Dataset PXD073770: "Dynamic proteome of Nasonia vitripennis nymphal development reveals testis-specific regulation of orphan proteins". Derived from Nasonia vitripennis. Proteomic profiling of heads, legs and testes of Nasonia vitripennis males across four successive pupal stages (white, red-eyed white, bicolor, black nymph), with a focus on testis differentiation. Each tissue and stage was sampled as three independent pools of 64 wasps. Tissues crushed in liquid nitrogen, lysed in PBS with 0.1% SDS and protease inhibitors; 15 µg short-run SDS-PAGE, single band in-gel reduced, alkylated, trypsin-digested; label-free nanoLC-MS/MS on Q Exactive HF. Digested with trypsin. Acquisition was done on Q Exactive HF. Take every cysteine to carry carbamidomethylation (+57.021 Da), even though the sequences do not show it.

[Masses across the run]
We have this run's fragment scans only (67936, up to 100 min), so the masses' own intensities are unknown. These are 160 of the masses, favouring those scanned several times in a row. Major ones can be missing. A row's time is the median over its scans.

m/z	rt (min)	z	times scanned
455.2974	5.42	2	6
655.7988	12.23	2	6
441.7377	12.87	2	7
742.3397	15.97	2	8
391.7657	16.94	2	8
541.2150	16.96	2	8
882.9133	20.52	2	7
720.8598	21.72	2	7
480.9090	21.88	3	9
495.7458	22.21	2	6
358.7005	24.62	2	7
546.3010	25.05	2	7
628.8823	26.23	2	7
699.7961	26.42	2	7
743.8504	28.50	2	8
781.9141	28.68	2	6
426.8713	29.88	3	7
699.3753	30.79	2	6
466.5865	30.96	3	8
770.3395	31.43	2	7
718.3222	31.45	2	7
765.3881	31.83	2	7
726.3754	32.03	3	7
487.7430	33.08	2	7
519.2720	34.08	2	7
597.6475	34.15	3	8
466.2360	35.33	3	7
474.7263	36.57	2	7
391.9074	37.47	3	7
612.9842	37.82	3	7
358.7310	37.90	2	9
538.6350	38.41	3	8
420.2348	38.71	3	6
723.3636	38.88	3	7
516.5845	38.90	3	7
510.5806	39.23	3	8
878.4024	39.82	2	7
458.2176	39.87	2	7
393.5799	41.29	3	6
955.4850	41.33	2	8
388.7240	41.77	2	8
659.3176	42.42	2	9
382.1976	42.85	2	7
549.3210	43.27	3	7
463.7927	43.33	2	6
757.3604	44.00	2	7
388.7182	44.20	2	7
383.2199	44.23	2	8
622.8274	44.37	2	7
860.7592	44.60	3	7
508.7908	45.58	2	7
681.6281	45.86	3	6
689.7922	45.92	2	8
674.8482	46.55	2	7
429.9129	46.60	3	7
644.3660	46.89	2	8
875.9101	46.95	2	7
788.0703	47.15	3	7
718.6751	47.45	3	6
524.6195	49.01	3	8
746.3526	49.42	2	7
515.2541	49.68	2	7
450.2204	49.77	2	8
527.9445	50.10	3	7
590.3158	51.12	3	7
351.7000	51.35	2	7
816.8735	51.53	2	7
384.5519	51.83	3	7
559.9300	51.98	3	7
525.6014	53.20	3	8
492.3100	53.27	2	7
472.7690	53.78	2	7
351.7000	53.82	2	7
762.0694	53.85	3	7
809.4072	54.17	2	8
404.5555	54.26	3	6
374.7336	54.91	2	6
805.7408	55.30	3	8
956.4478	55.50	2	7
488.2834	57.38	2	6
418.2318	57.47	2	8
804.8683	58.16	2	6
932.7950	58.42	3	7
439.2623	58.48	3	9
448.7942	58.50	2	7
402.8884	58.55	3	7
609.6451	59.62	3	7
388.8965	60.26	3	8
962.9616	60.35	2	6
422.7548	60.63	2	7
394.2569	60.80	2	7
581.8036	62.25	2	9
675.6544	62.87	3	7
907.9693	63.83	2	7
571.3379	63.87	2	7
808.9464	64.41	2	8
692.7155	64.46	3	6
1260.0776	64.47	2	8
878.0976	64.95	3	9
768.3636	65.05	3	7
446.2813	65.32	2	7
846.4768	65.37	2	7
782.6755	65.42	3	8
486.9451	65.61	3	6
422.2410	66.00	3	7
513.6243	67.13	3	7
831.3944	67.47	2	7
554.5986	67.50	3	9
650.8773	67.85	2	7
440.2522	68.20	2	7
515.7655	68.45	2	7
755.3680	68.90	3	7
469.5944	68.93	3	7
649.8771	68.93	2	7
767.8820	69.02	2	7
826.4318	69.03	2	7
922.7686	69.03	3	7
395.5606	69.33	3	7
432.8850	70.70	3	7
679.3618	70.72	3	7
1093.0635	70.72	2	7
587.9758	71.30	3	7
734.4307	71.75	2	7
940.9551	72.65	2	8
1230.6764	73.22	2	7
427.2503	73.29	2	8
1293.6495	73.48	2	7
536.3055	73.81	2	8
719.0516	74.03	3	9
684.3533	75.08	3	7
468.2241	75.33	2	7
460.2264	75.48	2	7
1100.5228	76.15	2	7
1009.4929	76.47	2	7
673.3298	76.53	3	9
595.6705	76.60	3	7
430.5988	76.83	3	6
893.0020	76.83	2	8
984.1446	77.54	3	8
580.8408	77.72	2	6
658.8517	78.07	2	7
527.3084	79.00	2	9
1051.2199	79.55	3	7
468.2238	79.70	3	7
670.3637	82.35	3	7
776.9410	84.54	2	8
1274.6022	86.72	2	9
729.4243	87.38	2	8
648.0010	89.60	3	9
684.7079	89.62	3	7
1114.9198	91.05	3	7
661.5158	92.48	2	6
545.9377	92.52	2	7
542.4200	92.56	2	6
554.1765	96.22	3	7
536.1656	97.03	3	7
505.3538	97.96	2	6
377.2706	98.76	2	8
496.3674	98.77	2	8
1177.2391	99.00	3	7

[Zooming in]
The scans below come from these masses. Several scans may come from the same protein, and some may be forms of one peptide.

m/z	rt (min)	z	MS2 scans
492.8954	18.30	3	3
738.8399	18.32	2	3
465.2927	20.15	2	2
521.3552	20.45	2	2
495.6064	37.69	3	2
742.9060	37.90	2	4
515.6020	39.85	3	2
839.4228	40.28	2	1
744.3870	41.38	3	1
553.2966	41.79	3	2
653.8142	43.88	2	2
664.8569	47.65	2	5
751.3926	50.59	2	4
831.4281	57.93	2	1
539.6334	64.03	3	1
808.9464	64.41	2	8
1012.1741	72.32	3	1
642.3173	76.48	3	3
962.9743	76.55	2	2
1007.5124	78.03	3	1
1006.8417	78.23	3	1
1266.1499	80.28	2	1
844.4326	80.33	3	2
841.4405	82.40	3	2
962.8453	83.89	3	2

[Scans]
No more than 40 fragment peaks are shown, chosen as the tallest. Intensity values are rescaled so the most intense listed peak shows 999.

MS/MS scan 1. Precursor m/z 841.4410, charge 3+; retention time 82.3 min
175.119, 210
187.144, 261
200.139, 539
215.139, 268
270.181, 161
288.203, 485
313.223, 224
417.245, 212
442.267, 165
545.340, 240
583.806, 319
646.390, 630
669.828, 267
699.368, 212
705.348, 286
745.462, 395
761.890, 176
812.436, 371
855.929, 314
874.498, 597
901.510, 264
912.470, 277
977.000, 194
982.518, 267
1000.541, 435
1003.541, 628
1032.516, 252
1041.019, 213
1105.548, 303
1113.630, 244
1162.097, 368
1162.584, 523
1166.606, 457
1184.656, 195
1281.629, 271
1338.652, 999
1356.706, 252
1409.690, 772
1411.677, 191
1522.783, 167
Peak assignments:
  175.119 y(1)
  187.144 TL-CO internal
  200.139 b(2)
  215.139 TL internal
  288.203 y(2)
  313.223 b(3)
  417.245 y(3)
  442.267 b(4)
  545.340 y(4)
  583.806 y(9)^2
  646.390 y(5)
  669.828 y(11)^2
  699.368 b(6)
  705.348 y(12)^2
  745.462 y(6)
  761.890 y(13)^2
  855.929 y(15)^2
  874.498 y(7)
  912.470 y(16)^2
  977.000 y(17)^2
  982.518 b(9)-H2O
  1000.541 b(9)
  1003.541 y(8)
  1032.516 y(18)-NH3^2
  1041.019 y(18)^2
  1105.548 y(19)^2
  1162.097 y(20)^2
  1166.606 y(9)
  1184.656 b(11)
  1281.629 y(10)
  1338.652 y(11)
  1356.706 b(13)
  1409.690 y(12)
  1522.783 y(13)
Candidates:
#1 AKLEQELSTLAGDYEEVTKELR, 99%
Source protein: Paramyosin (100114679, A0A7M7H8N9)

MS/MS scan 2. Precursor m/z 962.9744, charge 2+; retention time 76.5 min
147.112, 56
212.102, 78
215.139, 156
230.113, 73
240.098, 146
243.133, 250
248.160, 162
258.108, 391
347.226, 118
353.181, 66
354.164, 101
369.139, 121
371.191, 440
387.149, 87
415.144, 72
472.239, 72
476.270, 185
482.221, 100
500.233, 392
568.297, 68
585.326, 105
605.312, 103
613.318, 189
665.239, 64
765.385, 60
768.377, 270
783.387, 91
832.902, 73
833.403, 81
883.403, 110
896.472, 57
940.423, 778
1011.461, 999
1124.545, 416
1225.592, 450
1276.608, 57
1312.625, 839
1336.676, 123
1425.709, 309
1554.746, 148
Peak assignments:
  147.112 y(1)
  215.139 a(2)
  230.113 EQ-CO internal
  240.098 EQ-H2O internal
  243.133 b(2)
  248.160 y(2)
  258.108 EQ internal
  347.226 y(3)
  353.181 b(3)-H2O
  354.164 b(3)-NH3
  369.139 EQE-H2O internal
  371.191 b(3)
  387.149 EQE internal
  472.239 a(4)
  476.270 y(4)
  482.221 b(4)-H2O
  500.233 b(4)
  585.326 a(5)
  605.312 y(5)
  613.318 b(5)
  768.377 y(6)
  783.387 b(7)-H2O
  832.902 y(15)-H2O^2
  833.403 y(15)-H2O^2 iso1
  883.403 y(7)
  896.472 b(8)-H2O
  940.423 y(8)
  1011.461 y(9)
  1124.545 y(10)
  1225.592 y(11)
  1312.625 y(12)
  1425.709 y(13)
  1554.746 y(14)
Candidates:
#1 LEQELSTLAGDYEEVTK, 99%
Source protein: Paramyosin (100114679, A0A7M7H8N9)

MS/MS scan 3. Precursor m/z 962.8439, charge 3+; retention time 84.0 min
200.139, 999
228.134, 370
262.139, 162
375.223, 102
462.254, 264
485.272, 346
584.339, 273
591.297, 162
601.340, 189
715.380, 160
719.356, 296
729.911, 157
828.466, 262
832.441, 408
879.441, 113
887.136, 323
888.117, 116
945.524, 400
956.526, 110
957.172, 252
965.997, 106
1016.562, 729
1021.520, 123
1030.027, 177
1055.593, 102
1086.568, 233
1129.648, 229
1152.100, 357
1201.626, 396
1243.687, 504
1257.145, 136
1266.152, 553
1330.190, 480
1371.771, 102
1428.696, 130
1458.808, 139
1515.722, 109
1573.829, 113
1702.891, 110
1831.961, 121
Peak assignments:
  200.139 a(2)
  228.134 b(2)
  262.139 y(2)
  375.223 y(3)
  462.254 y(4)
  485.272 b(4)
  584.339 b(5)
  591.297 y(5)
  715.380 b(6)
  719.356 y(6)
  729.911 y(13)^2
  828.466 b(7)
  832.441 y(7)
  879.441 b(15)^2
  887.136 y(23)^3
  945.524 y(8)
  956.526 b(8)
  957.172 precursor-NH3^3
  965.997 y(17)^2
  1016.562 y(9)
  1021.520 y(18)-NH3^2
  1030.027 y(18)^2
  1055.593 b(9)
  1086.568 y(19)^2
  1129.648 y(10)
  1152.100 y(20)^2
  1201.626 y(21)^2
  1243.687 y(11)
  1257.145 y(22)-H2O^2
  1266.152 y(22)^2
  1330.190 y(23)^2
  1371.771 y(12)
  1428.696 b(12)
  1458.808 y(13)
  1515.722 b(13)
  1573.829 y(14)
  1702.891 y(15)
Candidates:
#1 NIKEVMIQVEEDSKNIALLQESLDK, 99%
Source protein: Paramyosin (100114679, A0A7M7H8N9)

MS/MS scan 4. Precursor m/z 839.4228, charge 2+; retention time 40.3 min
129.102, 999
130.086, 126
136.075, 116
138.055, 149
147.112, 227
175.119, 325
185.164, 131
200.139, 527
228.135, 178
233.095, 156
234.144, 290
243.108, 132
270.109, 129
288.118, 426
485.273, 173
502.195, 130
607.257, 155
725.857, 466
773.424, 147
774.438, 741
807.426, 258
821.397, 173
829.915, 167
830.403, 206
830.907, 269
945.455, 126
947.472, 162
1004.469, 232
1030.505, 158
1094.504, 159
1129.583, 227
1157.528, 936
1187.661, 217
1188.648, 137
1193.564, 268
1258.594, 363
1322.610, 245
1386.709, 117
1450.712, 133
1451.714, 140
Against scan 3, this peptide measures about 1208.68 Da lighter. The peaks in common include scan 3's b(2) and b(4). Moved by the same mass, divided by the ion's charge: scan 3's y(23)^2 to 725.857 (y(12)^2 here).
Peak assignments:
  129.102 y(1)-H2O
  130.086 y(1)-NH3
  147.112 y(1)
  200.139 a(2)
  228.135 b(2)
  234.144 y(2)
  485.273 b(4)
  607.257 y(5)
  725.857 y(12)^2
  807.426 precursor-CH4SO^2
  830.907 precursor-NH3^2
  947.472 y(8)
  1030.505 y(9)-CH4SO
  1094.504 y(9)
  1193.564 y(10)
  1322.610 y(11)
  1386.709 y(12)-CH4SO
  1450.712 y(12)
  1451.714 y(12) iso1
Candidates:
#1 NIKEVM(+15.99)IQVEEDSK, 99%
Source protein: Paramyosin (100114679, A0A7M7H8N9)

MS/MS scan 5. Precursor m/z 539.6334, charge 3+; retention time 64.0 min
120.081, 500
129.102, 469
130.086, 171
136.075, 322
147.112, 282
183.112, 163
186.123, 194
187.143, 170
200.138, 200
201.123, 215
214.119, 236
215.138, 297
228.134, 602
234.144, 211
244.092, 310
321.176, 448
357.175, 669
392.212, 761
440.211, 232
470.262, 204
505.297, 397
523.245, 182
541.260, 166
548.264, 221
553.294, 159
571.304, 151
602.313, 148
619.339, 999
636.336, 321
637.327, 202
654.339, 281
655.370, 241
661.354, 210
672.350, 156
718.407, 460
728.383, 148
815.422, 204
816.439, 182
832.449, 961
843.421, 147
Peak assignments:
  129.102 y(1)-H2O
  130.086 y(1)-NH3
  147.112 y(1)
  186.123 NV-CO internal
  187.143 LT-CO internal
  200.138 a(2)
  214.119 NV internal
  215.138 LT internal
  228.134 b(2)
  234.144 y(2)
  244.092 NE internal
  321.176 y(3)
  357.175 b(3)
  392.212 y(4)
  470.262 b(4)
  505.297 y(5)
  553.294 b(5)-H2O
  571.304 b(5)
  602.313 y(6)-NH3
  619.339 y(6)
  654.339 b(6)-H2O
  672.350 b(6)
  718.407 y(7)
  815.422 y(8)-NH3
  832.449 y(8)
Candidates:
#1 INELTTINVNIASSK, 99%
Source protein: Paramyosin (100114679, A0A7M7H8N9)

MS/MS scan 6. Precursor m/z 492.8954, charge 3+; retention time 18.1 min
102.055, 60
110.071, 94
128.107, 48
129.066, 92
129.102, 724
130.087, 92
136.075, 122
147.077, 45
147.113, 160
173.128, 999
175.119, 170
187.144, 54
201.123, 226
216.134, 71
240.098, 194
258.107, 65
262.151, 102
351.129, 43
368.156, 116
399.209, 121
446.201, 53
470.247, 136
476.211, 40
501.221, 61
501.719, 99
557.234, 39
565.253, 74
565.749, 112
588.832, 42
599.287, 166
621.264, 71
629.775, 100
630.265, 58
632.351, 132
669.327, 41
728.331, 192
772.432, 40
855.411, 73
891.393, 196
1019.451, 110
Peak assignments:
  102.055 immonium E
  110.071 immonium H
  136.075 immonium Y
  173.128 a(2)
  175.119 y(1)
  201.123 b(2)
  240.098 EQ-H2O internal
  258.107 EQ internal
  262.151 y(2)
  399.209 y(3)
  446.201 y(7)^2
  470.247 y(4)
  501.221 y(8)-H2O^2
  501.719 y(8)-NH3^2
  565.253 y(9)-H2O^2
  565.749 y(9)-NH3^2
  599.287 y(5)
  629.775 y(10)-H2O^2
  630.265 y(10)-NH3^2
  728.331 y(6)
  891.393 y(7)
  1019.451 y(8)
Candidates:
#1 TVEQQYEEAHSR, 99%
Source protein: Paramyosin (100114679, A0A7M7H8N9)

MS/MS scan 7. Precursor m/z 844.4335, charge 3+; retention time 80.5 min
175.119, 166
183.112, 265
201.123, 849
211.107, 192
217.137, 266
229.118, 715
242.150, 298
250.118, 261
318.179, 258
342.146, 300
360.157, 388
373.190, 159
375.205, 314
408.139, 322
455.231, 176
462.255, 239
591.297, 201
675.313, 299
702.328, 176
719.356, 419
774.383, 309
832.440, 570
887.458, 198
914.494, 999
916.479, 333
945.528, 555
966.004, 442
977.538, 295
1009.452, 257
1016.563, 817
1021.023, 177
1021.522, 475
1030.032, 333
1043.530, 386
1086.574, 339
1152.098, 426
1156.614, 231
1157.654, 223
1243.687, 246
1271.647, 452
Relative to scan 3, this peptide measures about 355.23 Da lighter. The peaks in common include that scan's y(7), y(8), y(9), y(11), y(17)^2, y(18)^2, y(19)^2 and y(20)^2. Shifted by that mass: scan 3's b(6) to 360.157 (b(3) here).
Peak assignments:
  201.123 a(2)
  211.107 b(2)-H2O
  229.118 b(2)
  242.150 IQ internal
  342.146 b(3)-H2O
  360.157 b(3)
  373.190 MIQ internal
  455.231 b(4)-H2O
  462.255 y(4)
  591.297 y(5)
  702.328 y(6)-NH3
  719.356 y(6)
  832.440 y(7)
  945.528 y(8)
  966.004 y(17)^2
  1016.563 y(9)
  1021.023 y(18)-H2O^2
  1021.522 y(18)-NH3^2
  1030.032 y(18)^2
  1086.574 y(19)^2
  1152.098 y(20)^2
  1243.687 y(11)
Candidates:
#1 EVMIQVEEDSKNIALLQESLDK, 99%
Source protein: Paramyosin (100114679, A0A7M7H8N9)

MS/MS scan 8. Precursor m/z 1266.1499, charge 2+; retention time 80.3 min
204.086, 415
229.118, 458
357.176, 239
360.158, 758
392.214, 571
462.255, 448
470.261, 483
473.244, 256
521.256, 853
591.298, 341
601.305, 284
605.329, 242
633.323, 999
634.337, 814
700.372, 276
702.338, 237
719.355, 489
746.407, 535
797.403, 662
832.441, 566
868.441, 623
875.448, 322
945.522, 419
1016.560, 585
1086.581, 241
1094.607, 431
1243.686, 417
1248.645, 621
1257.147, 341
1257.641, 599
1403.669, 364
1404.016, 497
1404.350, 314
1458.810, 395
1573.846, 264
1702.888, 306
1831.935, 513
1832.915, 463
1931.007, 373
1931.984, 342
Same neutral mass as scan 7, at another charge and at about the same time. The peaks in common include scan 7's y(4), y(5), y(6), y(7), y(8), y(9), y(11) and y(19)^2.
Peak assignments:
  229.118 b(2)
  357.176 QVE internal
  360.158 b(3)
  462.255 y(4)
  470.261 IQVE internal
  473.244 b(4)
  591.298 y(5)
  601.305 b(5)
  700.372 b(6)
  702.338 y(6)-NH3
  719.355 y(6)
  832.441 y(7)
  945.522 y(8)
  1016.560 y(9)
  1086.581 y(19)^2
  1243.686 y(11)
  1257.147 precursor-H2O^2
  1257.641 precursor-NH3^2
  1458.810 y(13)
  1573.846 y(14)
  1702.888 y(15)
  1831.935 y(16)
  1931.007 y(17)
Candidates:
#1 EVMIQVEEDSKNIALLQESLDK, 99%
Source protein: Paramyosin (100114679, A0A7M7H8N9)

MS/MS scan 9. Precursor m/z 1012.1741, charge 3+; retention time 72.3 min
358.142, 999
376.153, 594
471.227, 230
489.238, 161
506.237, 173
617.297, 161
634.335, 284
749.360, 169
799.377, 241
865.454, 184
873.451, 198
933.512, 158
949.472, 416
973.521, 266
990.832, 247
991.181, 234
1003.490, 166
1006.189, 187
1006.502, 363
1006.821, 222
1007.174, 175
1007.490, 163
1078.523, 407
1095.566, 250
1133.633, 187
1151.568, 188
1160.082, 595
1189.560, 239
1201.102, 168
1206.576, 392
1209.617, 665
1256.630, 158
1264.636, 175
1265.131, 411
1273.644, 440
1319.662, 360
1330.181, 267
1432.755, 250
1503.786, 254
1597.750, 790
Peak assignments:
  358.142 b(3)-H2O
  376.153 b(3)
  471.227 b(4)-H2O
  489.238 b(4)
  506.237 y(4)
  617.297 b(5)
  634.335 y(5)
  749.360 y(6)
  949.472 y(8)
  973.521 y(17)^2
  1006.502 precursor-NH3^3
  1078.523 y(9)
  1095.566 y(19)^2
  1151.568 y(20)-NH3^2
  1160.082 y(20)^2
  1189.560 y(10)-NH3
  1201.102 b(21)^2
  1206.576 y(10)
  1209.617 y(21)^2
  1256.630 b(22)-NH3^2
  1264.636 y(22)-H2O^2
  1265.131 b(22)^2
  1273.644 y(22)^2
  1319.662 y(11)
  1330.181 y(23)^2
  1432.755 y(12)
  1503.786 y(13)
Candidates:
#1 EVM(+15.99)IQVEEDSKNIALLQESLDKACQK, 99%
Source protein: Paramyosin (100114679, A0A7M7H8N9)

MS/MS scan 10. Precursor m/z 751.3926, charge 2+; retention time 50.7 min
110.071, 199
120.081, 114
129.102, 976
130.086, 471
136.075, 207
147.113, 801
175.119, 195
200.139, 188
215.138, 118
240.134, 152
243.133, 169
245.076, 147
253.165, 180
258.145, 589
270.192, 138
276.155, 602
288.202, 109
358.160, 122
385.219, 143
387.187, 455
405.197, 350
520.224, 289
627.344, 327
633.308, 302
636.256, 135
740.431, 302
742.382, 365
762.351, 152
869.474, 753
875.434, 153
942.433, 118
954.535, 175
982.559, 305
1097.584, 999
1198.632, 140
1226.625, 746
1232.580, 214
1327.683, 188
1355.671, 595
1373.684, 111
Peak assignments:
  129.102 y(1)-H2O
  130.086 y(1)-NH3
  147.113 y(1)
  215.138 LE-CO internal
  243.133 LE internal
  245.076 DE internal
  253.165 b(2)-NH3
  258.145 y(2)-H2O
  270.192 b(2)
  276.155 y(2)
  358.160 DLE internal
  385.219 b(3)
  387.187 y(3)-H2O
  405.197 y(3)
  520.224 y(4)
  627.344 b(5)
  633.308 y(5)
  740.431 b(6)
  742.382 precursor-H2O^2
  762.351 y(6)
  869.474 b(7)
  875.434 y(7)
  982.559 b(8)
  1097.584 b(9)
  1198.632 a(10)
  1226.625 b(10)
  1232.580 y(10)
  1355.671 b(11)
Candidates:
#1 IRDLELELDEEK, 99%
Source protein: Paramyosin (100114679, A0A7M7H8N9)

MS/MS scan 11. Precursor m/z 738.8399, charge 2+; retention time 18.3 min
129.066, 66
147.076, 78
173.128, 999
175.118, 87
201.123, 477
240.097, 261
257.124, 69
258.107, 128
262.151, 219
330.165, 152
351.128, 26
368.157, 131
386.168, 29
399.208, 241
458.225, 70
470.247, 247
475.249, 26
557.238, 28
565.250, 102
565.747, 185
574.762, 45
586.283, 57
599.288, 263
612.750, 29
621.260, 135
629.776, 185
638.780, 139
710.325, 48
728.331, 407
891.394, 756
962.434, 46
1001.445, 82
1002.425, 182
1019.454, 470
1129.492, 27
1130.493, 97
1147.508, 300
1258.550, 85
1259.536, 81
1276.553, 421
Same neutral mass as scan 6, in a different charge state and at about the same time. Recurring here: scan 6's y(1), y(2), y(3), y(4), y(5), y(6), y(7) and y(8).
Peak assignments:
  173.128 a(2)
  175.118 y(1)
  201.123 b(2)
  240.097 EQ-H2O internal
  257.124 QQ internal
  258.107 EQ internal
  262.151 y(2)
  330.165 b(3)
  368.157 EQQ-H2O internal
  386.168 EQQ internal
  399.208 y(3)
  458.225 b(4)
  470.247 y(4)
  565.250 y(9)-H2O^2
  565.747 y(9)-NH3^2
  586.283 b(5)
  599.288 y(5)
  629.776 y(10)-H2O^2
  638.780 y(10)^2
  710.325 y(6)-H2O
  728.331 y(6)
  891.394 y(7)
  1001.445 y(8)-H2O
  1002.425 y(8)-NH3
  1019.454 y(8)
  1129.492 y(9)-H2O
  1130.493 y(9)-NH3
  1147.508 y(9)
  1258.550 y(10)-H2O
  1259.536 y(10)-NH3
  1276.553 y(10)
Candidates:
#1 TVEQQYEEAHSR, 99%
Source protein: Paramyosin (100114679, A0A7M7H8N9)

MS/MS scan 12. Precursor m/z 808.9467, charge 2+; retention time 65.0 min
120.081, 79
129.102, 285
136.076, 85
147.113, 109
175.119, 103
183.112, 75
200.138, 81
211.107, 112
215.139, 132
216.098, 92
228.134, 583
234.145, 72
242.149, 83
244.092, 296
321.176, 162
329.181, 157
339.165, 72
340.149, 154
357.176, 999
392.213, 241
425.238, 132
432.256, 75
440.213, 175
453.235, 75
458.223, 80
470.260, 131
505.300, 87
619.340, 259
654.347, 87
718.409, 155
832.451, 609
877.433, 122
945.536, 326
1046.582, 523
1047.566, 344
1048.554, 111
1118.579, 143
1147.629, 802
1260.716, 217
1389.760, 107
Same neutral mass as scan 5, in a different charge state. Recurring here: scan 5's y(1), y(2), y(3), y(4), y(5), y(6), y(7) and y(8).
Peak assignments:
  129.102 y(1)-H2O
  147.113 y(1)
  200.138 a(2)
  211.107 b(2)-NH3
  215.139 LT internal
  216.098 NE-CO internal
  228.134 b(2)
  234.145 y(2)
  244.092 NE internal
  321.176 y(3)
  329.181 a(3)
  339.165 b(3)-H2O
  340.149 b(3)-NH3
  357.176 b(3)
  392.213 y(4)
  453.235 b(4)-NH3
  458.223 NELT internal
  470.260 b(4)
  505.300 y(5)
  619.340 y(6)
  654.347 b(6)-H2O
  718.409 y(7)
  832.451 y(8)
  945.536 y(9)
  1046.582 y(10)
  1147.629 y(11)
  1260.716 y(12)
  1389.760 y(13)
Candidates:
#1 INELTTINVNIASSK, 99%
Source protein: Paramyosin (100114679, A0A7M7H8N9)

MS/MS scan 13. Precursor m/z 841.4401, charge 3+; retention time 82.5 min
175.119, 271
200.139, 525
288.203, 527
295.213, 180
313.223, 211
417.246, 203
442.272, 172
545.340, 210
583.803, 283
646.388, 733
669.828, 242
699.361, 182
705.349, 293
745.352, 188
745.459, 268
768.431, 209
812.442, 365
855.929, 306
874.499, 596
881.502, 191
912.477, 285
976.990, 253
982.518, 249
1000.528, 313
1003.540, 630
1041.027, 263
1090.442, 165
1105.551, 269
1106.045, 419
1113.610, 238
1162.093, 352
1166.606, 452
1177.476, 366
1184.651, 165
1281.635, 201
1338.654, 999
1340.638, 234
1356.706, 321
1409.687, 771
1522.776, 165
Same precursor as scan 1 and at about the same time. The peaks in common include scan 1's y(12)^2, y(13), y(15)^2, y(16)^2, y(17)^2, y(18)^2, y(19)^2 and y(20)^2.
Peak assignments:
  175.119 y(1)
  200.139 b(2)
  288.203 y(2)
  295.213 b(3)-H2O
  313.223 b(3)
  417.246 y(3)
  545.340 y(4)
  583.803 y(9)^2
  646.388 y(5)
  669.828 y(11)^2
  699.361 b(6)
  705.349 y(12)^2
  745.459 y(6)
  812.442 b(7)
  855.929 y(15)^2
  874.499 y(7)
  912.477 y(16)^2
  976.990 y(17)^2
  982.518 b(9)-H2O
  1000.528 b(9)
  1003.540 y(8)
  1041.027 y(18)^2
  1105.551 y(19)^2
  1106.045 y(19)^2 iso1
  1113.610 b(10)
  1162.093 y(20)^2
  1166.606 y(9)
  1184.651 b(11)
  1281.635 y(10)
  1338.654 y(11)
  1356.706 b(13)
  1409.687 y(12)
  1522.776 y(13)
Candidates:
#1 AKLEQELSTLAGDYEEVTKELR, 99%
Source protein: Paramyosin (100114679, A0A7M7H8N9)

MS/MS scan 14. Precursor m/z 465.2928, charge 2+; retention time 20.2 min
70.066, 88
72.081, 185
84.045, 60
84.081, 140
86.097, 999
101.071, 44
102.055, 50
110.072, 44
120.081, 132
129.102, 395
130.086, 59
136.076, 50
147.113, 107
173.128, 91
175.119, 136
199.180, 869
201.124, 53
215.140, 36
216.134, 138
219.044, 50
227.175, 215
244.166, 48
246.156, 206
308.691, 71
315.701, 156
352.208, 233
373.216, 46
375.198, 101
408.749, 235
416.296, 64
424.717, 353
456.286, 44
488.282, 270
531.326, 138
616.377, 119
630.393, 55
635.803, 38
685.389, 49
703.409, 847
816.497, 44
Peak assignments:
  84.045 immonium E-H2O
  84.081 immonium K-NH3
  86.097 immonium L/I
  102.055 immonium E
  173.128 IS-CO internal
  175.119 y(1)
  199.180 a(2)
  201.124 IS internal
  216.134 SK internal
  227.175 b(2)
  246.156 y(2)
  308.691 y(5)^2
  352.208 y(6)^2
  375.198 y(3)
  408.749 y(7)^2
  456.286 precursor-H2O^2
  488.282 y(4)
  616.377 y(5)
  703.409 y(6)
  816.497 y(7)
Candidates:
#1 IISKLEAR, 99%
Source protein: Paramyosin (100114679, A0A7M7H8N9)

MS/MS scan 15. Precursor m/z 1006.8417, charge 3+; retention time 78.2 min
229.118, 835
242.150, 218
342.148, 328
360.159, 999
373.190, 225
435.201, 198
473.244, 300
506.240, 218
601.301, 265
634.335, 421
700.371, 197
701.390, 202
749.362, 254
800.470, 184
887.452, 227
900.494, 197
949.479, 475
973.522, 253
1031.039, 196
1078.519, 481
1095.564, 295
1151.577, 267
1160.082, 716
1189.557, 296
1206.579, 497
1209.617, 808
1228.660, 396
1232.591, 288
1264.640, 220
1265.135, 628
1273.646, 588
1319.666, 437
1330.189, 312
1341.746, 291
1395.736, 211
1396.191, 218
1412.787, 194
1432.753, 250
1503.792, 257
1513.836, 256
Against scan 9, this peptide measures about 16.00 Da lighter. Shared peaks include scan 9's y(12), y(13), y(17)^2, y(19)^2, y(20)^2, y(21)^2, y(22)^2 and y(23)^2. Shifted by that mass: that scan's b(3) to 360.159, b(4) to 473.244, b(5) to 601.301.
Peak assignments:
  229.118 b(2)
  242.150 IQ internal
  342.148 b(3)-H2O
  360.159 b(3)
  373.190 MIQ internal
  435.201 y(3)
  473.244 b(4)
  506.240 y(4)
  601.301 b(5)
  634.335 y(5)
  700.371 b(6)
  749.362 y(6)
  949.479 y(8)
  973.522 y(17)^2
  1031.039 y(18)^2
  1078.519 y(9)
  1095.564 y(19)^2
  1151.577 y(20)-NH3^2
  1160.082 y(20)^2
  1189.557 y(10)-NH3
  1206.579 y(10)
  1209.617 y(21)^2
  1264.640 y(22)-H2O^2
  1265.135 y(22)-NH3^2
  1273.646 y(22)^2
  1319.666 y(11)
  1330.189 y(23)^2
  1432.753 y(12)
  1503.792 y(13)
Candidates:
#1 EVMIQVEEDSKNIALLQESLDKACQK, 99%
Source protein: Paramyosin (100114679, A0A7M7H8N9)

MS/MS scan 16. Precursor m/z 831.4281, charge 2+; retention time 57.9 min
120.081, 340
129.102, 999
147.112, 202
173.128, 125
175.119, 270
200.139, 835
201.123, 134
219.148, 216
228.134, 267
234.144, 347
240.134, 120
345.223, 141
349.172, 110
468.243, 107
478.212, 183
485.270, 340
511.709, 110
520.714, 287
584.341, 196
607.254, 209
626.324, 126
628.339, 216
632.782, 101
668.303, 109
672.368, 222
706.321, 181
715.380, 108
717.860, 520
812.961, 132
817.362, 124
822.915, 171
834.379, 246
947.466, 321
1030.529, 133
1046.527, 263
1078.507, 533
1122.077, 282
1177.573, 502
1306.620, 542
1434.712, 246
Compared with scan 4, the neutral mass is about 15.99 Da lighter. The peaks in common include scan 4's b(2), b(4), y(1), y(2), y(5) and y(8). Moved by the same mass, divided by the ion's charge: scan 4's y(9) to 1078.507, y(10) to 1177.573, y(11) to 1306.620, y(12) to 1434.712, y(12)^2 to 717.860.
Peak assignments:
  129.102 y(1)-H2O
  147.112 y(1)
  200.139 a(2)
  228.134 b(2)
  234.144 y(2)
  349.172 y(3)
  468.243 b(4)-NH3
  478.212 y(4)
  485.270 b(4)
  584.341 b(5)
  607.254 y(5)
  706.321 y(6)
  715.380 b(6)
  717.860 y(12)^2
  817.362 y(7)-NH3
  822.915 precursor-NH3^2
  834.379 y(7)
  947.466 y(8)
  1078.507 y(9)
  1177.573 y(10)
  1306.620 y(11)
  1434.712 y(12)
Candidates:
#1 NIKEVMIQVEEDSK, 99%
Source protein: Paramyosin (100114679, A0A7M7H8N9)

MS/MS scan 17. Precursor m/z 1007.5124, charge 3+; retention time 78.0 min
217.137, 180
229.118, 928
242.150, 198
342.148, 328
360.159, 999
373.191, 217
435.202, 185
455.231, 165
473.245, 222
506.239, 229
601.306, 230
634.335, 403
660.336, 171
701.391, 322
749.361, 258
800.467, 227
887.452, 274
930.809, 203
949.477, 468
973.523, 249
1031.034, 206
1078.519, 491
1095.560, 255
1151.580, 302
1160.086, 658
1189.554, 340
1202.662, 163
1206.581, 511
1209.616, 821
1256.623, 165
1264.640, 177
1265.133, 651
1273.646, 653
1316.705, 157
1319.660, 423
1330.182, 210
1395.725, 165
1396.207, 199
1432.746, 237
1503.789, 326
Peak assignments:
  229.118 b(2)
  242.150 IQ internal
  342.148 b(3)-H2O
  360.159 b(3)
  373.191 MIQ internal
  435.202 y(3)
  455.231 b(4)-H2O
  473.245 b(4)
  506.239 y(4)
  601.306 b(5)
  634.335 y(5)
  660.336 y(11)^2
  749.361 y(6)
  930.809 y(24)^3
  949.477 y(8)
  973.523 y(17)^2
  1031.034 y(18)^2
  1078.519 y(9)
  1095.560 y(19)^2
  1160.086 y(20)^2
  1189.554 y(10)-NH3
  1206.581 y(10)
  1209.616 y(21)^2
  1264.640 y(22)-H2O^2
  1265.133 y(22)-NH3^2
  1273.646 y(22)^2
  1319.660 y(11)
  1330.182 y(23)^2
  1432.746 y(12)
  1503.789 y(13)
Candidates:
#1 EVMIQVEEDSKNIALLQESLDKACQK picked at isotope +2, 99%
Source protein: Paramyosin (100114679, A0A7M7H8N9)

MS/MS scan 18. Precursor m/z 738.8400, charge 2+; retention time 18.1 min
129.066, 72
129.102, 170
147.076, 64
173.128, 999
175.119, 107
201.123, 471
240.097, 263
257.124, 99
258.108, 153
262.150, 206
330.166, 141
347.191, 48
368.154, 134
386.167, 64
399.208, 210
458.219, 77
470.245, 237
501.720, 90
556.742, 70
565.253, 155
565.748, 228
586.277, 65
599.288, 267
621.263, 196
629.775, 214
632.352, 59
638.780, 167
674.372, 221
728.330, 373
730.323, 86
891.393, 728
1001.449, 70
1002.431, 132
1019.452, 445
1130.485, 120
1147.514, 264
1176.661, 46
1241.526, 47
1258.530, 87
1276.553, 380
Same precursor as scan 11 and at about the same time. The peaks in common include that scan's y(4), y(5), y(6), y(7), y(8), y(9), y(10) and y(10)^2.
Peak assignments:
  173.128 a(2)
  175.119 y(1)
  201.123 b(2)
  240.097 EQ-H2O internal
  257.124 QQ internal
  258.108 EQ internal
  262.150 y(2)
  330.166 b(3)
  368.154 EQQ-H2O internal
  386.167 EQQ internal
  399.208 y(3)
  458.219 b(4)
  470.245 y(4)
  501.720 y(8)-NH3^2
  565.253 y(9)-H2O^2
  565.748 y(9)-NH3^2
  586.277 b(5)
  599.288 y(5)
  629.775 y(10)-H2O^2
  638.780 y(10)^2
  728.330 y(6)
  730.323 precursor-NH3^2
  891.393 y(7)
  1001.449 y(8)-H2O
  1002.431 y(8)-NH3
  1019.452 y(8)
  1130.485 y(9)-NH3
  1147.514 y(9)
  1258.530 y(10)-H2O
  1276.553 y(10)
Candidates:
#1 TVEQQYEEAHSR, 99%
Source protein: Paramyosin (100114679, A0A7M7H8N9)

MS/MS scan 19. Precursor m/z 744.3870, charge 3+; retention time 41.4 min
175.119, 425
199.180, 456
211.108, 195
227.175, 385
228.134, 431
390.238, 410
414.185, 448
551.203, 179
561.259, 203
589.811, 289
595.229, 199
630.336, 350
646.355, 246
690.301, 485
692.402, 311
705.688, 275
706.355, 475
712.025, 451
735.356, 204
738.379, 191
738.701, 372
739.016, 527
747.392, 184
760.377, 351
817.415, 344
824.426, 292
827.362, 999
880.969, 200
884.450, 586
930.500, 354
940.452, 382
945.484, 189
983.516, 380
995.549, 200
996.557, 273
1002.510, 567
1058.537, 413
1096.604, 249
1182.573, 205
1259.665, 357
Peak assignments:
  175.119 y(1)
  199.180 IL-CO internal
  211.108 b(2)-NH3
  227.175 IL internal
  228.134 b(2)
  414.185 y(6)^2
  561.259 y(4)
  589.811 b(10)^2
  646.355 b(11)^2
  690.301 y(5)
  738.379 precursor-H2O^3
  760.377 y(12)^2
  824.426 y(13)^2
  827.362 y(6)
  880.969 y(14)^2
  940.452 y(7)
  945.484 y(15)^2
  1002.510 y(16)^2
  1182.573 y(9)
Candidates:
#1 VQNELKHTVEILHEEQER, 99%
Source protein: Paramyosin (100114679, A0A7M7H8N9)

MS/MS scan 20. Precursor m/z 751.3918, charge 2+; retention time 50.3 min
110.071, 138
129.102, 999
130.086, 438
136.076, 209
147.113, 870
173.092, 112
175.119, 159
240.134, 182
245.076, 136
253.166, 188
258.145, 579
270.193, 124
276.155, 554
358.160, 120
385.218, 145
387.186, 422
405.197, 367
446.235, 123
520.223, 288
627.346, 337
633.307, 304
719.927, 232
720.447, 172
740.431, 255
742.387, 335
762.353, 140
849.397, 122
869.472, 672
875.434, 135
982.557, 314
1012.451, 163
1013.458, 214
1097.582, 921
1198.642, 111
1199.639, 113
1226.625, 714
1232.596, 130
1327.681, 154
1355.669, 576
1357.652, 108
Same precursor as scan 10 and at about the same time. Recurring here: scan 10's y(1), y(2), y(3), y(4), y(5), y(6), y(7) and y(10).
Peak assignments:
  129.102 y(1)-H2O
  130.086 y(1)-NH3
  147.113 y(1)
  245.076 DE internal
  253.166 b(2)-NH3
  258.145 y(2)-H2O
  270.193 b(2)
  276.155 y(2)
  358.160 DLE internal
  385.218 b(3)
  387.186 y(3)-H2O
  405.197 y(3)
  520.223 y(4)
  627.346 b(5)
  633.307 y(5)
  740.431 b(6)
  742.387 precursor-H2O^2
  762.353 y(6)
  869.472 b(7)
  875.434 y(7)
  982.557 b(8)
  1097.582 b(9)
  1226.625 b(10)
  1232.596 y(10)
  1327.681 a(11)
  1355.669 b(11)
Candidates:
#1 IRDLELELDEEK, 99%
Source protein: Paramyosin (100114679, A0A7M7H8N9)

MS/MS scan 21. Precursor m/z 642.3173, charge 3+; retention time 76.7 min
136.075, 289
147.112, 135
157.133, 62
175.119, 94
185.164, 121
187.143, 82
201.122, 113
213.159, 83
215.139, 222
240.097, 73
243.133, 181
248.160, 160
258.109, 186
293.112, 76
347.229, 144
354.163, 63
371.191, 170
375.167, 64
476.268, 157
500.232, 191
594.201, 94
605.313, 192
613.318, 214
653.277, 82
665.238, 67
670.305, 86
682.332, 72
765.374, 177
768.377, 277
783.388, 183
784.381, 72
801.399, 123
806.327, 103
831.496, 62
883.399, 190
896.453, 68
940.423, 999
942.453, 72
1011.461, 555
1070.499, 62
Same neutral mass as scan 2, in a different charge state and at about the same time. Shared peaks include that scan's y(2), y(3), y(4), y(5), y(6), y(7), y(8) and y(9).
Peak assignments:
  136.075 immonium Y
  147.112 y(1)
  201.122 LS internal
  215.139 a(2)
  240.097 EQ-H2O internal
  243.133 b(2)
  248.160 y(2)
  258.109 EQ internal
  293.112 YE internal
  347.229 y(3)
  354.163 b(3)-NH3
  371.191 b(3)
  476.268 y(4)
  500.232 b(4)
  605.313 y(5)
  613.318 b(5)
  682.332 b(6)-H2O
  768.377 y(6)
  783.388 b(7)-H2O
  801.399 b(7)
  883.399 y(7)
  940.423 y(8)
  1011.461 y(9)
Candidates:
#1 LEQELSTLAGDYEEVTK, 99%
Source protein: Paramyosin (100114679, A0A7M7H8N9)

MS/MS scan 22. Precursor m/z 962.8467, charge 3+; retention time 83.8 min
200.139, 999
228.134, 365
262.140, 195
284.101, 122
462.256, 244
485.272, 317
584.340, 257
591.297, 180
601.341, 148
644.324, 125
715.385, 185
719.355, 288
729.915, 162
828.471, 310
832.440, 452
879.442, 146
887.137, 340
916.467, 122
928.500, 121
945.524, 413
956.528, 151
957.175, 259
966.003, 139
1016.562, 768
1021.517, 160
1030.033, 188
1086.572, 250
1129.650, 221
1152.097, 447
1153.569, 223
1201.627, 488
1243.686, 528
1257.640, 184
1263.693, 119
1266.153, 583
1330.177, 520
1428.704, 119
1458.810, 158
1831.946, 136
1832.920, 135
The same precursor as scan 3 and at about the same time. Shared peaks include scan 3's y(13)^2, y(17)^2, y(18)^2, y(19)^2, y(20)^2, y(21)^2, y(22)^2 and y(23)^3.
Peak assignments:
  200.139 a(2)
  228.134 b(2)
  262.140 y(2)
  462.256 y(4)
  485.272 b(4)
  584.340 b(5)
  591.297 y(5)
  715.385 b(6)
  719.355 y(6)
  729.915 y(13)^2
  828.471 b(7)
  832.440 y(7)
  879.442 b(15)^2
  887.137 y(23)^3
  916.467 y(16)^2
  928.500 y(8)-NH3
  945.524 y(8)
  956.528 b(8)
  957.175 precursor-NH3^3
  966.003 y(17)^2
  1016.562 y(9)
  1021.517 y(18)-NH3^2
  1030.033 y(18)^2
  1086.572 y(19)^2
  1129.650 y(10)
  1152.097 y(20)^2
  1201.627 y(21)^2
  1243.686 y(11)
  1257.640 y(22)-NH3^2
  1266.153 y(22)^2
  1428.704 b(12)
  1458.810 y(13)
  1831.946 y(16)
Candidates:
#1 NIKEVMIQVEEDSKNIALLQESLDK, 99%
Source protein: Paramyosin (100114679, A0A7M7H8N9)

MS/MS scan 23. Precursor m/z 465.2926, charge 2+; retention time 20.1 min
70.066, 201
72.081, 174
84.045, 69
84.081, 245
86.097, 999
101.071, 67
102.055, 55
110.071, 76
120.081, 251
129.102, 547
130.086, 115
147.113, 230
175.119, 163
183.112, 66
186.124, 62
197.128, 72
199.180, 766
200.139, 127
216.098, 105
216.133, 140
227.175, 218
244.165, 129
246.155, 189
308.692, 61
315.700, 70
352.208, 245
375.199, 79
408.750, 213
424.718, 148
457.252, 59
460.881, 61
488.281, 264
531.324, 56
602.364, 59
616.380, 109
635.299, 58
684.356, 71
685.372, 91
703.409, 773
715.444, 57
Same precursor as scan 14 and at about the same time. The peaks in common include scan 14's y(2), y(3), y(4), y(5), y(5)^2, y(6), y(6)^2 and y(7)^2.
Peak assignments:
  84.045 immonium E-H2O
  84.081 immonium K-NH3
  86.097 immonium L/I
  102.055 immonium E
  175.119 y(1)
  199.180 a(2)
  216.133 SK internal
  227.175 b(2)
  246.155 y(2)
  308.692 y(5)^2
  352.208 y(6)^2
  375.199 y(3)
  408.750 y(7)^2
  488.281 y(4)
  616.380 y(5)
  703.409 y(6)
Candidates:
#1 IISKLEAR, 99%
Source protein: Paramyosin (100114679, A0A7M7H8N9)

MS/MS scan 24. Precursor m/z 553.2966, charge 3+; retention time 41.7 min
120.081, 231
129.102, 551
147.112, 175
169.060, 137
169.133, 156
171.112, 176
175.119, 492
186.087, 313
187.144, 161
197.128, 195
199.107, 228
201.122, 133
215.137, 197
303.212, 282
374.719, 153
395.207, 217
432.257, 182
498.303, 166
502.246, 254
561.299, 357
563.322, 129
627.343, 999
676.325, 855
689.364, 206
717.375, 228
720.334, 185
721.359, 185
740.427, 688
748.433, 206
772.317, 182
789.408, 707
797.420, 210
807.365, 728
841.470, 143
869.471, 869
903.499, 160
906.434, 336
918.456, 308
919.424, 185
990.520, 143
Relative to scan 10, the neutral mass is about 156.10 Da heavier. Shared peaks include that scan's b(5), b(6) and b(7). Moved by the same mass: scan 10's y(1) to 303.212 (y(2) here), y(2) to 432.257 (y(3) here), y(3) to 561.299 (y(4) here), y(4) to 676.325 (y(5) here), y(5) to 789.408 (y(6) here).
Peak assignments:
  175.119 y(1)
  303.212 y(2)
  395.207 y(6)^2
  432.257 y(3)
  498.303 b(4)
  561.299 y(4)
  627.343 b(5)
  676.325 y(5)
  740.427 b(6)
  789.408 y(6)
  869.471 b(7)
  918.456 y(7)
Candidates:
#1 IRDLELELDEEKR, 99%
Source protein: Paramyosin (100114679, A0A7M7H8N9)

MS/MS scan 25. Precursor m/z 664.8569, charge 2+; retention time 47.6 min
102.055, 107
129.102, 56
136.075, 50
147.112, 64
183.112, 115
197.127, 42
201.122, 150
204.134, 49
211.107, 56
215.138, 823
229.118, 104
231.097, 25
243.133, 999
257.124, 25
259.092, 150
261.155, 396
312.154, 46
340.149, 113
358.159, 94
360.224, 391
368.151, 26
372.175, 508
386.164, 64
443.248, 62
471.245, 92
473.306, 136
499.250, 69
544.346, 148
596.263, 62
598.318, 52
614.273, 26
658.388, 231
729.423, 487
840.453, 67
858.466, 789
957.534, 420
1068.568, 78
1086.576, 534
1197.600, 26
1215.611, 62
Peak assignments:
  102.055 immonium E
  129.102 y(1)-H2O
  147.112 y(1)
  201.122 EV-CO internal
  204.134 y(2)
  211.107 EV-H2O internal
  215.138 a(2)
  229.118 EV internal
  231.097 EE-CO internal
  243.133 b(2)
  257.124 ANA internal
  259.092 EE internal
  261.155 y(3)
  340.149 EEV-H2O internal
  358.159 EEV internal
  360.224 y(4)
  372.175 b(3)
  386.164 EANA internal
  443.248 a(4)
  471.245 b(4)
  473.306 y(5)
  544.346 y(6)
  658.388 y(7)
  729.423 y(8)
  840.453 y(9)-H2O
  858.466 y(9)
  957.534 y(10)
  1086.576 y(11)
  1197.600 y(12)-H2O
  1215.611 y(12)
Candidates:
#1 LEEVEANAIVGGK, 99%
Source protein: Paramyosin (100114679, A0A7M7H8N9)

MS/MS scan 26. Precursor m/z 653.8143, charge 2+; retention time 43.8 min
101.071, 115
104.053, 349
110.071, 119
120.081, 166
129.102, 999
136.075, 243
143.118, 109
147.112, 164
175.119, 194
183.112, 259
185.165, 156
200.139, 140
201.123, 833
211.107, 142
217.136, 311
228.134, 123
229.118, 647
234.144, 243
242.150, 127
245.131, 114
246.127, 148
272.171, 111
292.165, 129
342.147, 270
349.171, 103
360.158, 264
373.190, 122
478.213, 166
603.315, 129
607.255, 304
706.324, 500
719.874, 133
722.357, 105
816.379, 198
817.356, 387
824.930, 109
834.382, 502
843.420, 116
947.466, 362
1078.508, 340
Compared with scan 16, the neutral mass is about 355.23 Da lighter. Recurring here: that scan's y(2), y(3), y(4), y(5), y(6), y(7), y(8) and y(9). Shifted by that mass: scan 16's b(5) to 229.118 (b(2) here), b(6) to 360.158 (b(3) here).
Peak assignments:
  101.071 immonium Q
  104.053 immonium M
  129.102 y(1)-H2O
  147.112 y(1)
  200.139 QV-CO internal
  201.123 a(2)
  211.107 b(2)-H2O
  217.136 MI-CO internal
  228.134 QV internal
  229.118 b(2)
  234.144 y(2)
  242.150 IQ internal
  245.131 MI internal
  342.147 b(3)-H2O
  349.171 y(3)
  360.158 b(3)
  373.190 MIQ internal
  478.213 y(4)
  607.255 y(5)
  706.324 y(6)
  816.379 y(7)-H2O
  817.356 y(7)-NH3
  834.382 y(7)
  947.466 y(8)
  1078.508 y(9)
Candidates:
#1 EVMIQVEEDSK, 99%
Source protein: Paramyosin (100114679, A0A7M7H8N9)

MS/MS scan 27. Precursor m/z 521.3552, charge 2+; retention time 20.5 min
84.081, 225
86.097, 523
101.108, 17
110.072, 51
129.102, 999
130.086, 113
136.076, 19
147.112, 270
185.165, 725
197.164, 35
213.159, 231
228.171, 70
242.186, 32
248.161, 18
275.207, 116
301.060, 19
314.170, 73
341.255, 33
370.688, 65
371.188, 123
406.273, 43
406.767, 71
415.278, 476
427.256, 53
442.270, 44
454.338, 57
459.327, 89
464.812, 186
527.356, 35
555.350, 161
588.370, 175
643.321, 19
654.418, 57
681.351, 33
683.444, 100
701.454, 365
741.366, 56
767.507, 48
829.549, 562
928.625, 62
Peak assignments:
  84.081 immonium K-NH3
  86.097 immonium L/I
  101.108 immonium K
  129.102 y(1)-H2O
  130.086 y(1)-NH3
  147.112 y(1)
  185.165 a(2)
  213.159 b(2)
  228.171 VK internal
  242.186 KI internal
  275.207 y(2)
  314.170 IEA internal
  341.255 b(3)
  406.273 y(7)-H2O^2
  406.767 y(7)-NH3^2
  415.278 y(7)^2
  427.256 IEAI internal
  454.338 b(4)
  459.327 y(4)
  464.812 y(8)^2
  588.370 y(5)
  654.418 b(6)
  683.444 y(6)-H2O
  701.454 y(6)
  767.507 b(7)
  829.549 y(7)
  928.625 y(8)
Candidates:
#1 IVKIEAIKK, 99%
Source protein: Paramyosin (100114679, A0A7M7H8N9)

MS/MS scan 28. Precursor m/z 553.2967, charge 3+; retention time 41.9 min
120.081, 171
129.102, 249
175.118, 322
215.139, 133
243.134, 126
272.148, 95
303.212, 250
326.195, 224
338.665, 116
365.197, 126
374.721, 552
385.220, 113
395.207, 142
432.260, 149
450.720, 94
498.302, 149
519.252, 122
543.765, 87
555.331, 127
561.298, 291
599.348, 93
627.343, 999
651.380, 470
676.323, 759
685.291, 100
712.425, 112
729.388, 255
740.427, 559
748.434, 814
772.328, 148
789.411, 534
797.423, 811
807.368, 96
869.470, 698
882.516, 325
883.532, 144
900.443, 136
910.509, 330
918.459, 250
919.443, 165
Same precursor as scan 24 and at about the same time. The peaks in common include that scan's y(1), y(2), y(3), y(4), y(5), y(6), y(6)^2 and y(7).
Peak assignments:
  175.118 y(1)
  215.139 LE-CO internal
  243.134 LE internal
  272.148 y(4)-H2O^2
  303.212 y(2)
  338.665 y(5)^2
  385.220 b(3)
  395.207 y(6)^2
  432.260 y(3)
  450.720 y(7)-H2O^2
  498.302 b(4)
  561.298 y(4)
  599.348 a(5)
  627.343 b(5)
  676.323 y(5)
  740.427 b(6)
  789.411 y(6)
  869.470 b(7)
  900.443 y(7)-H2O
  918.459 y(7)
Candidates:
#1 IRDLELELDEEKR, 99%
Source protein: Paramyosin (100114679, A0A7M7H8N9)
Probable second peptide in the scan: QRPSTGIGLPPPPGGVK [z=3] - y(7) 651.380, y(8) 748.434, b(8) 797.423, b(9) 910.509

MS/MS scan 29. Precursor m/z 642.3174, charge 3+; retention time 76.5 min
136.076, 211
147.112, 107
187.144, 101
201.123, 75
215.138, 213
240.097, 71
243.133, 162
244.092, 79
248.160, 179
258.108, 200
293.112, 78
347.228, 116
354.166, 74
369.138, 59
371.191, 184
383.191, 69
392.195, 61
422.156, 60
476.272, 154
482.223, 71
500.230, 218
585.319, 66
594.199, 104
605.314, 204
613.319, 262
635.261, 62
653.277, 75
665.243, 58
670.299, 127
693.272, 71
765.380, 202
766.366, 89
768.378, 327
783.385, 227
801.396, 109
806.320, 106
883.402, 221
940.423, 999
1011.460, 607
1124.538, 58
Same precursor as scan 21 and at about the same time. Shared peaks include that scan's y(2), y(3), y(4), y(5), y(6), y(7), y(8) and y(9).
Peak assignments:
  136.076 immonium Y
  147.112 y(1)
  201.123 LS internal
  215.138 a(2)
  240.097 EQ-H2O internal
  243.133 b(2)
  244.092 AGD internal
  248.160 y(2)
  258.108 EQ internal
  293.112 YE internal
  347.228 y(3)
  354.166 b(3)-NH3
  371.191 b(3)
  422.156 YEE internal
  476.272 y(4)
  482.223 b(4)-H2O
  500.230 b(4)
  585.319 a(5)
  605.314 y(5)
  613.319 b(5)
  768.378 y(6)
  783.385 b(7)-H2O
  801.396 b(7)
  883.402 y(7)
  940.423 y(8)
  1011.460 y(9)
  1124.538 y(10)
Candidates:
#1 LEQELSTLAGDYEEVTK, 99%
Source protein: Paramyosin (100114679, A0A7M7H8N9)

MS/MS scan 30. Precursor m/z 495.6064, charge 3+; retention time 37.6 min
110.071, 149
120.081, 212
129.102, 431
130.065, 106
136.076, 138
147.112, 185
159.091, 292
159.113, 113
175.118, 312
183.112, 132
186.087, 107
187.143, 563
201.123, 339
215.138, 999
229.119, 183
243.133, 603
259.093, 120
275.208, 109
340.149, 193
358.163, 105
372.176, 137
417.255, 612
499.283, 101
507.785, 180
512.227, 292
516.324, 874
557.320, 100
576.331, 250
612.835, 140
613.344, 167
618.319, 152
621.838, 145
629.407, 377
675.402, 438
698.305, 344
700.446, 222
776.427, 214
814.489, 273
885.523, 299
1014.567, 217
Compared with scan 25, the neutral mass is about 156.10 Da heavier. The peaks in common include that scan's b(2) and b(3). Shifted by that mass: that scan's y(3) to 417.255 (y(4) here), y(4) to 516.324 (y(5) here), y(5) to 629.407 (y(6) here), y(6) to 700.446 (y(7) here), y(7) to 814.489 (y(8) here).
Peak assignments:
  175.118 y(1)
  186.087 AN internal
  201.123 EV-CO internal
  215.138 a(2)
  229.119 EV internal
  243.133 b(2)
  259.093 EE internal
  372.176 b(3)
  417.255 y(4)
  507.785 y(10)^2
  516.324 y(5)
  557.320 y(11)^2
  612.835 y(12)-H2O^2
  621.838 y(12)^2
  629.407 y(6)
  700.446 y(7)
  814.489 y(8)
  885.523 y(9)
  1014.567 y(10)
Candidates:
#1 LEEVEANAIVGGKR, 99%
Source protein: Paramyosin (100114679, A0A7M7H8N9)

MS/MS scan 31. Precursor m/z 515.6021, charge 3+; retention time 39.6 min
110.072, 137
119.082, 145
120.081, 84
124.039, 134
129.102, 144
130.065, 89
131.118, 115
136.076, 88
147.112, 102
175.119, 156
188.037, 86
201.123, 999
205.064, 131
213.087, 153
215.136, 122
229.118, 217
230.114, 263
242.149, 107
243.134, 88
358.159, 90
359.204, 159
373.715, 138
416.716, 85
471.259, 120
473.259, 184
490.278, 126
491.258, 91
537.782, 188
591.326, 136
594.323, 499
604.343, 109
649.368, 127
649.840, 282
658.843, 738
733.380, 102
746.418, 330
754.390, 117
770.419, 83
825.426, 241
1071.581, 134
Peak assignments:
  175.119 y(1)
  201.123 a(2)
  229.118 b(2)
  243.134 LE internal
  358.159 b(3)
  359.204 y(5)^2
  416.716 y(6)^2
  473.259 y(7)^2
  537.782 y(8)^2
  594.323 y(9)^2
  649.840 y(10)-H2O^2
  658.843 y(10)^2
Candidates:
#1 DLELELDEEKRR, 99%
Source protein: Paramyosin (100114679, A0A7M7H8N9)
Probable second peptide in the scan: TQLQPDLPGGPYKK [z=3] - y(1) 147.112, b(2) 230.114, b(4) 471.259, y(6) 649.368, y(7) 746.418, y(10) 1071.581

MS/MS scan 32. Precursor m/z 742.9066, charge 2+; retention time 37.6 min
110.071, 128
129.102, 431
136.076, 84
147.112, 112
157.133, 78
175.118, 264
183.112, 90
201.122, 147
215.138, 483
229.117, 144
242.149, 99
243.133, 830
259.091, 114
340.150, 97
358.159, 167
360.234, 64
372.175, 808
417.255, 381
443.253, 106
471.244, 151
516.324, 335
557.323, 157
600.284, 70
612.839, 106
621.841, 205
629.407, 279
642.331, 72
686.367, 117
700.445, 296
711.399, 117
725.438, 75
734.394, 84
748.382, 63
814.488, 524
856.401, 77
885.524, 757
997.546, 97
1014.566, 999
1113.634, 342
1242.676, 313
The same neutral mass as scan 30, at another charge and at about the same time. Shared peaks include scan 30's y(5), y(6), y(7), y(8), y(9), y(10), y(11)^2 and y(12)^2.
Peak assignments:
  175.118 y(1)
  201.122 EV-CO internal
  215.138 a(2)
  229.117 EV internal
  243.133 b(2)
  259.091 EE internal
  340.150 EEV-H2O internal
  358.159 EEV internal
  360.234 y(3)
  372.175 b(3)
  417.255 y(4)
  471.244 b(4)
  516.324 y(5)
  557.323 y(11)^2
  600.284 b(5)
  612.839 y(12)-H2O^2
  621.841 y(12)^2
  629.407 y(6)
  686.367 y(13)^2
  700.445 y(7)
  734.394 precursor-NH3^2
  814.488 y(8)
  856.401 b(8)
  885.524 y(9)
  997.546 y(10)-NH3
  1014.566 y(10)
  1113.634 y(11)
  1242.676 y(12)
Candidates:
#1 LEEVEANAIVGGKR, 99%
Source protein: Paramyosin (100114679, A0A7M7H8N9)

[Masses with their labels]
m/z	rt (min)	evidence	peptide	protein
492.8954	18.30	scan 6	TVEQQYEEAHSR	Paramyosin (A0A7M7H8N9)
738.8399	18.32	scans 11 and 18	TVEQQYEEAHSR	Paramyosin (A0A7M7H8N9)
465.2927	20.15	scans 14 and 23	IISKLEAR	Paramyosin (A0A7M7H8N9)
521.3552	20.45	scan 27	IVKIEAIKK	Paramyosin (A0A7M7H8N9)
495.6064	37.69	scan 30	LEEVEANAIVGGKR	Paramyosin (A0A7M7H8N9)
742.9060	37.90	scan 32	LEEVEANAIVGGKR	Paramyosin (A0A7M7H8N9)
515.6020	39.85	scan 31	DLELELDEEKRR	Paramyosin (A0A7M7H8N9)
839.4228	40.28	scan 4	NIKEVM(+15.99)IQVEEDSK	Paramyosin (A0A7M7H8N9)
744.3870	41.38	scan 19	VQNELKHTVEILHEEQER	Paramyosin (A0A7M7H8N9)
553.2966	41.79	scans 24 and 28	IRDLELELDEEKR	Paramyosin (A0A7M7H8N9)
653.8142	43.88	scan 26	EVMIQVEEDSK	Paramyosin (A0A7M7H8N9)
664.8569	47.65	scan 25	LEEVEANAIVGGK	Paramyosin (A0A7M7H8N9)
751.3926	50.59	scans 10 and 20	IRDLELELDEEK	Paramyosin (A0A7M7H8N9)
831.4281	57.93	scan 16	NIKEVMIQVEEDSK	Paramyosin (A0A7M7H8N9)
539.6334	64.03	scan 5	INELTTINVNIASSK	Paramyosin (A0A7M7H8N9)
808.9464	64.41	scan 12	INELTTINVNIASSK	Paramyosin (A0A7M7H8N9)
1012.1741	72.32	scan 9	EVM(+15.99)IQVEEDSKNIALLQESLDKACQK	Paramyosin (A0A7M7H8N9)
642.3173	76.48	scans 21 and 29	LEQELSTLAGDYEEVTK	Paramyosin (A0A7M7H8N9)
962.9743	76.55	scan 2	LEQELSTLAGDYEEVTK	Paramyosin (A0A7M7H8N9)
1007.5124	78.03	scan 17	EVMIQVEEDSKNIALLQESLDKACQK picked at isotope +2	Paramyosin (A0A7M7H8N9)
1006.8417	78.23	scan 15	EVMIQVEEDSKNIALLQESLDKACQK	Paramyosin (A0A7M7H8N9)
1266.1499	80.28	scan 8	EVMIQVEEDSKNIALLQESLDK	Paramyosin (A0A7M7H8N9)
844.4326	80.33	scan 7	EVMIQVEEDSKNIALLQESLDK	Paramyosin (A0A7M7H8N9)
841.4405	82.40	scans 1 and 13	AKLEQELSTLAGDYEEVTKELR	Paramyosin (A0A7M7H8N9)
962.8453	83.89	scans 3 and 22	NIKEVMIQVEEDSKNIALLQESLDK	Paramyosin (A0A7M7H8N9)

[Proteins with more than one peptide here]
- Scans 1, 2, 3, 4, 5, 6, 7, 8, 9, 10, 11, 12, 13, 14, 15, 16, 17, 18, 19, 20, 21, 22, 23, 24, 25, 26, 27, 28, 29, 30, 31 and 32: 17 peptides of Paramyosin (100114679, A0A7M7H8N9). These scans cover residues 630-678, 687-713, 726-761 and 775-803 of its 877 residues.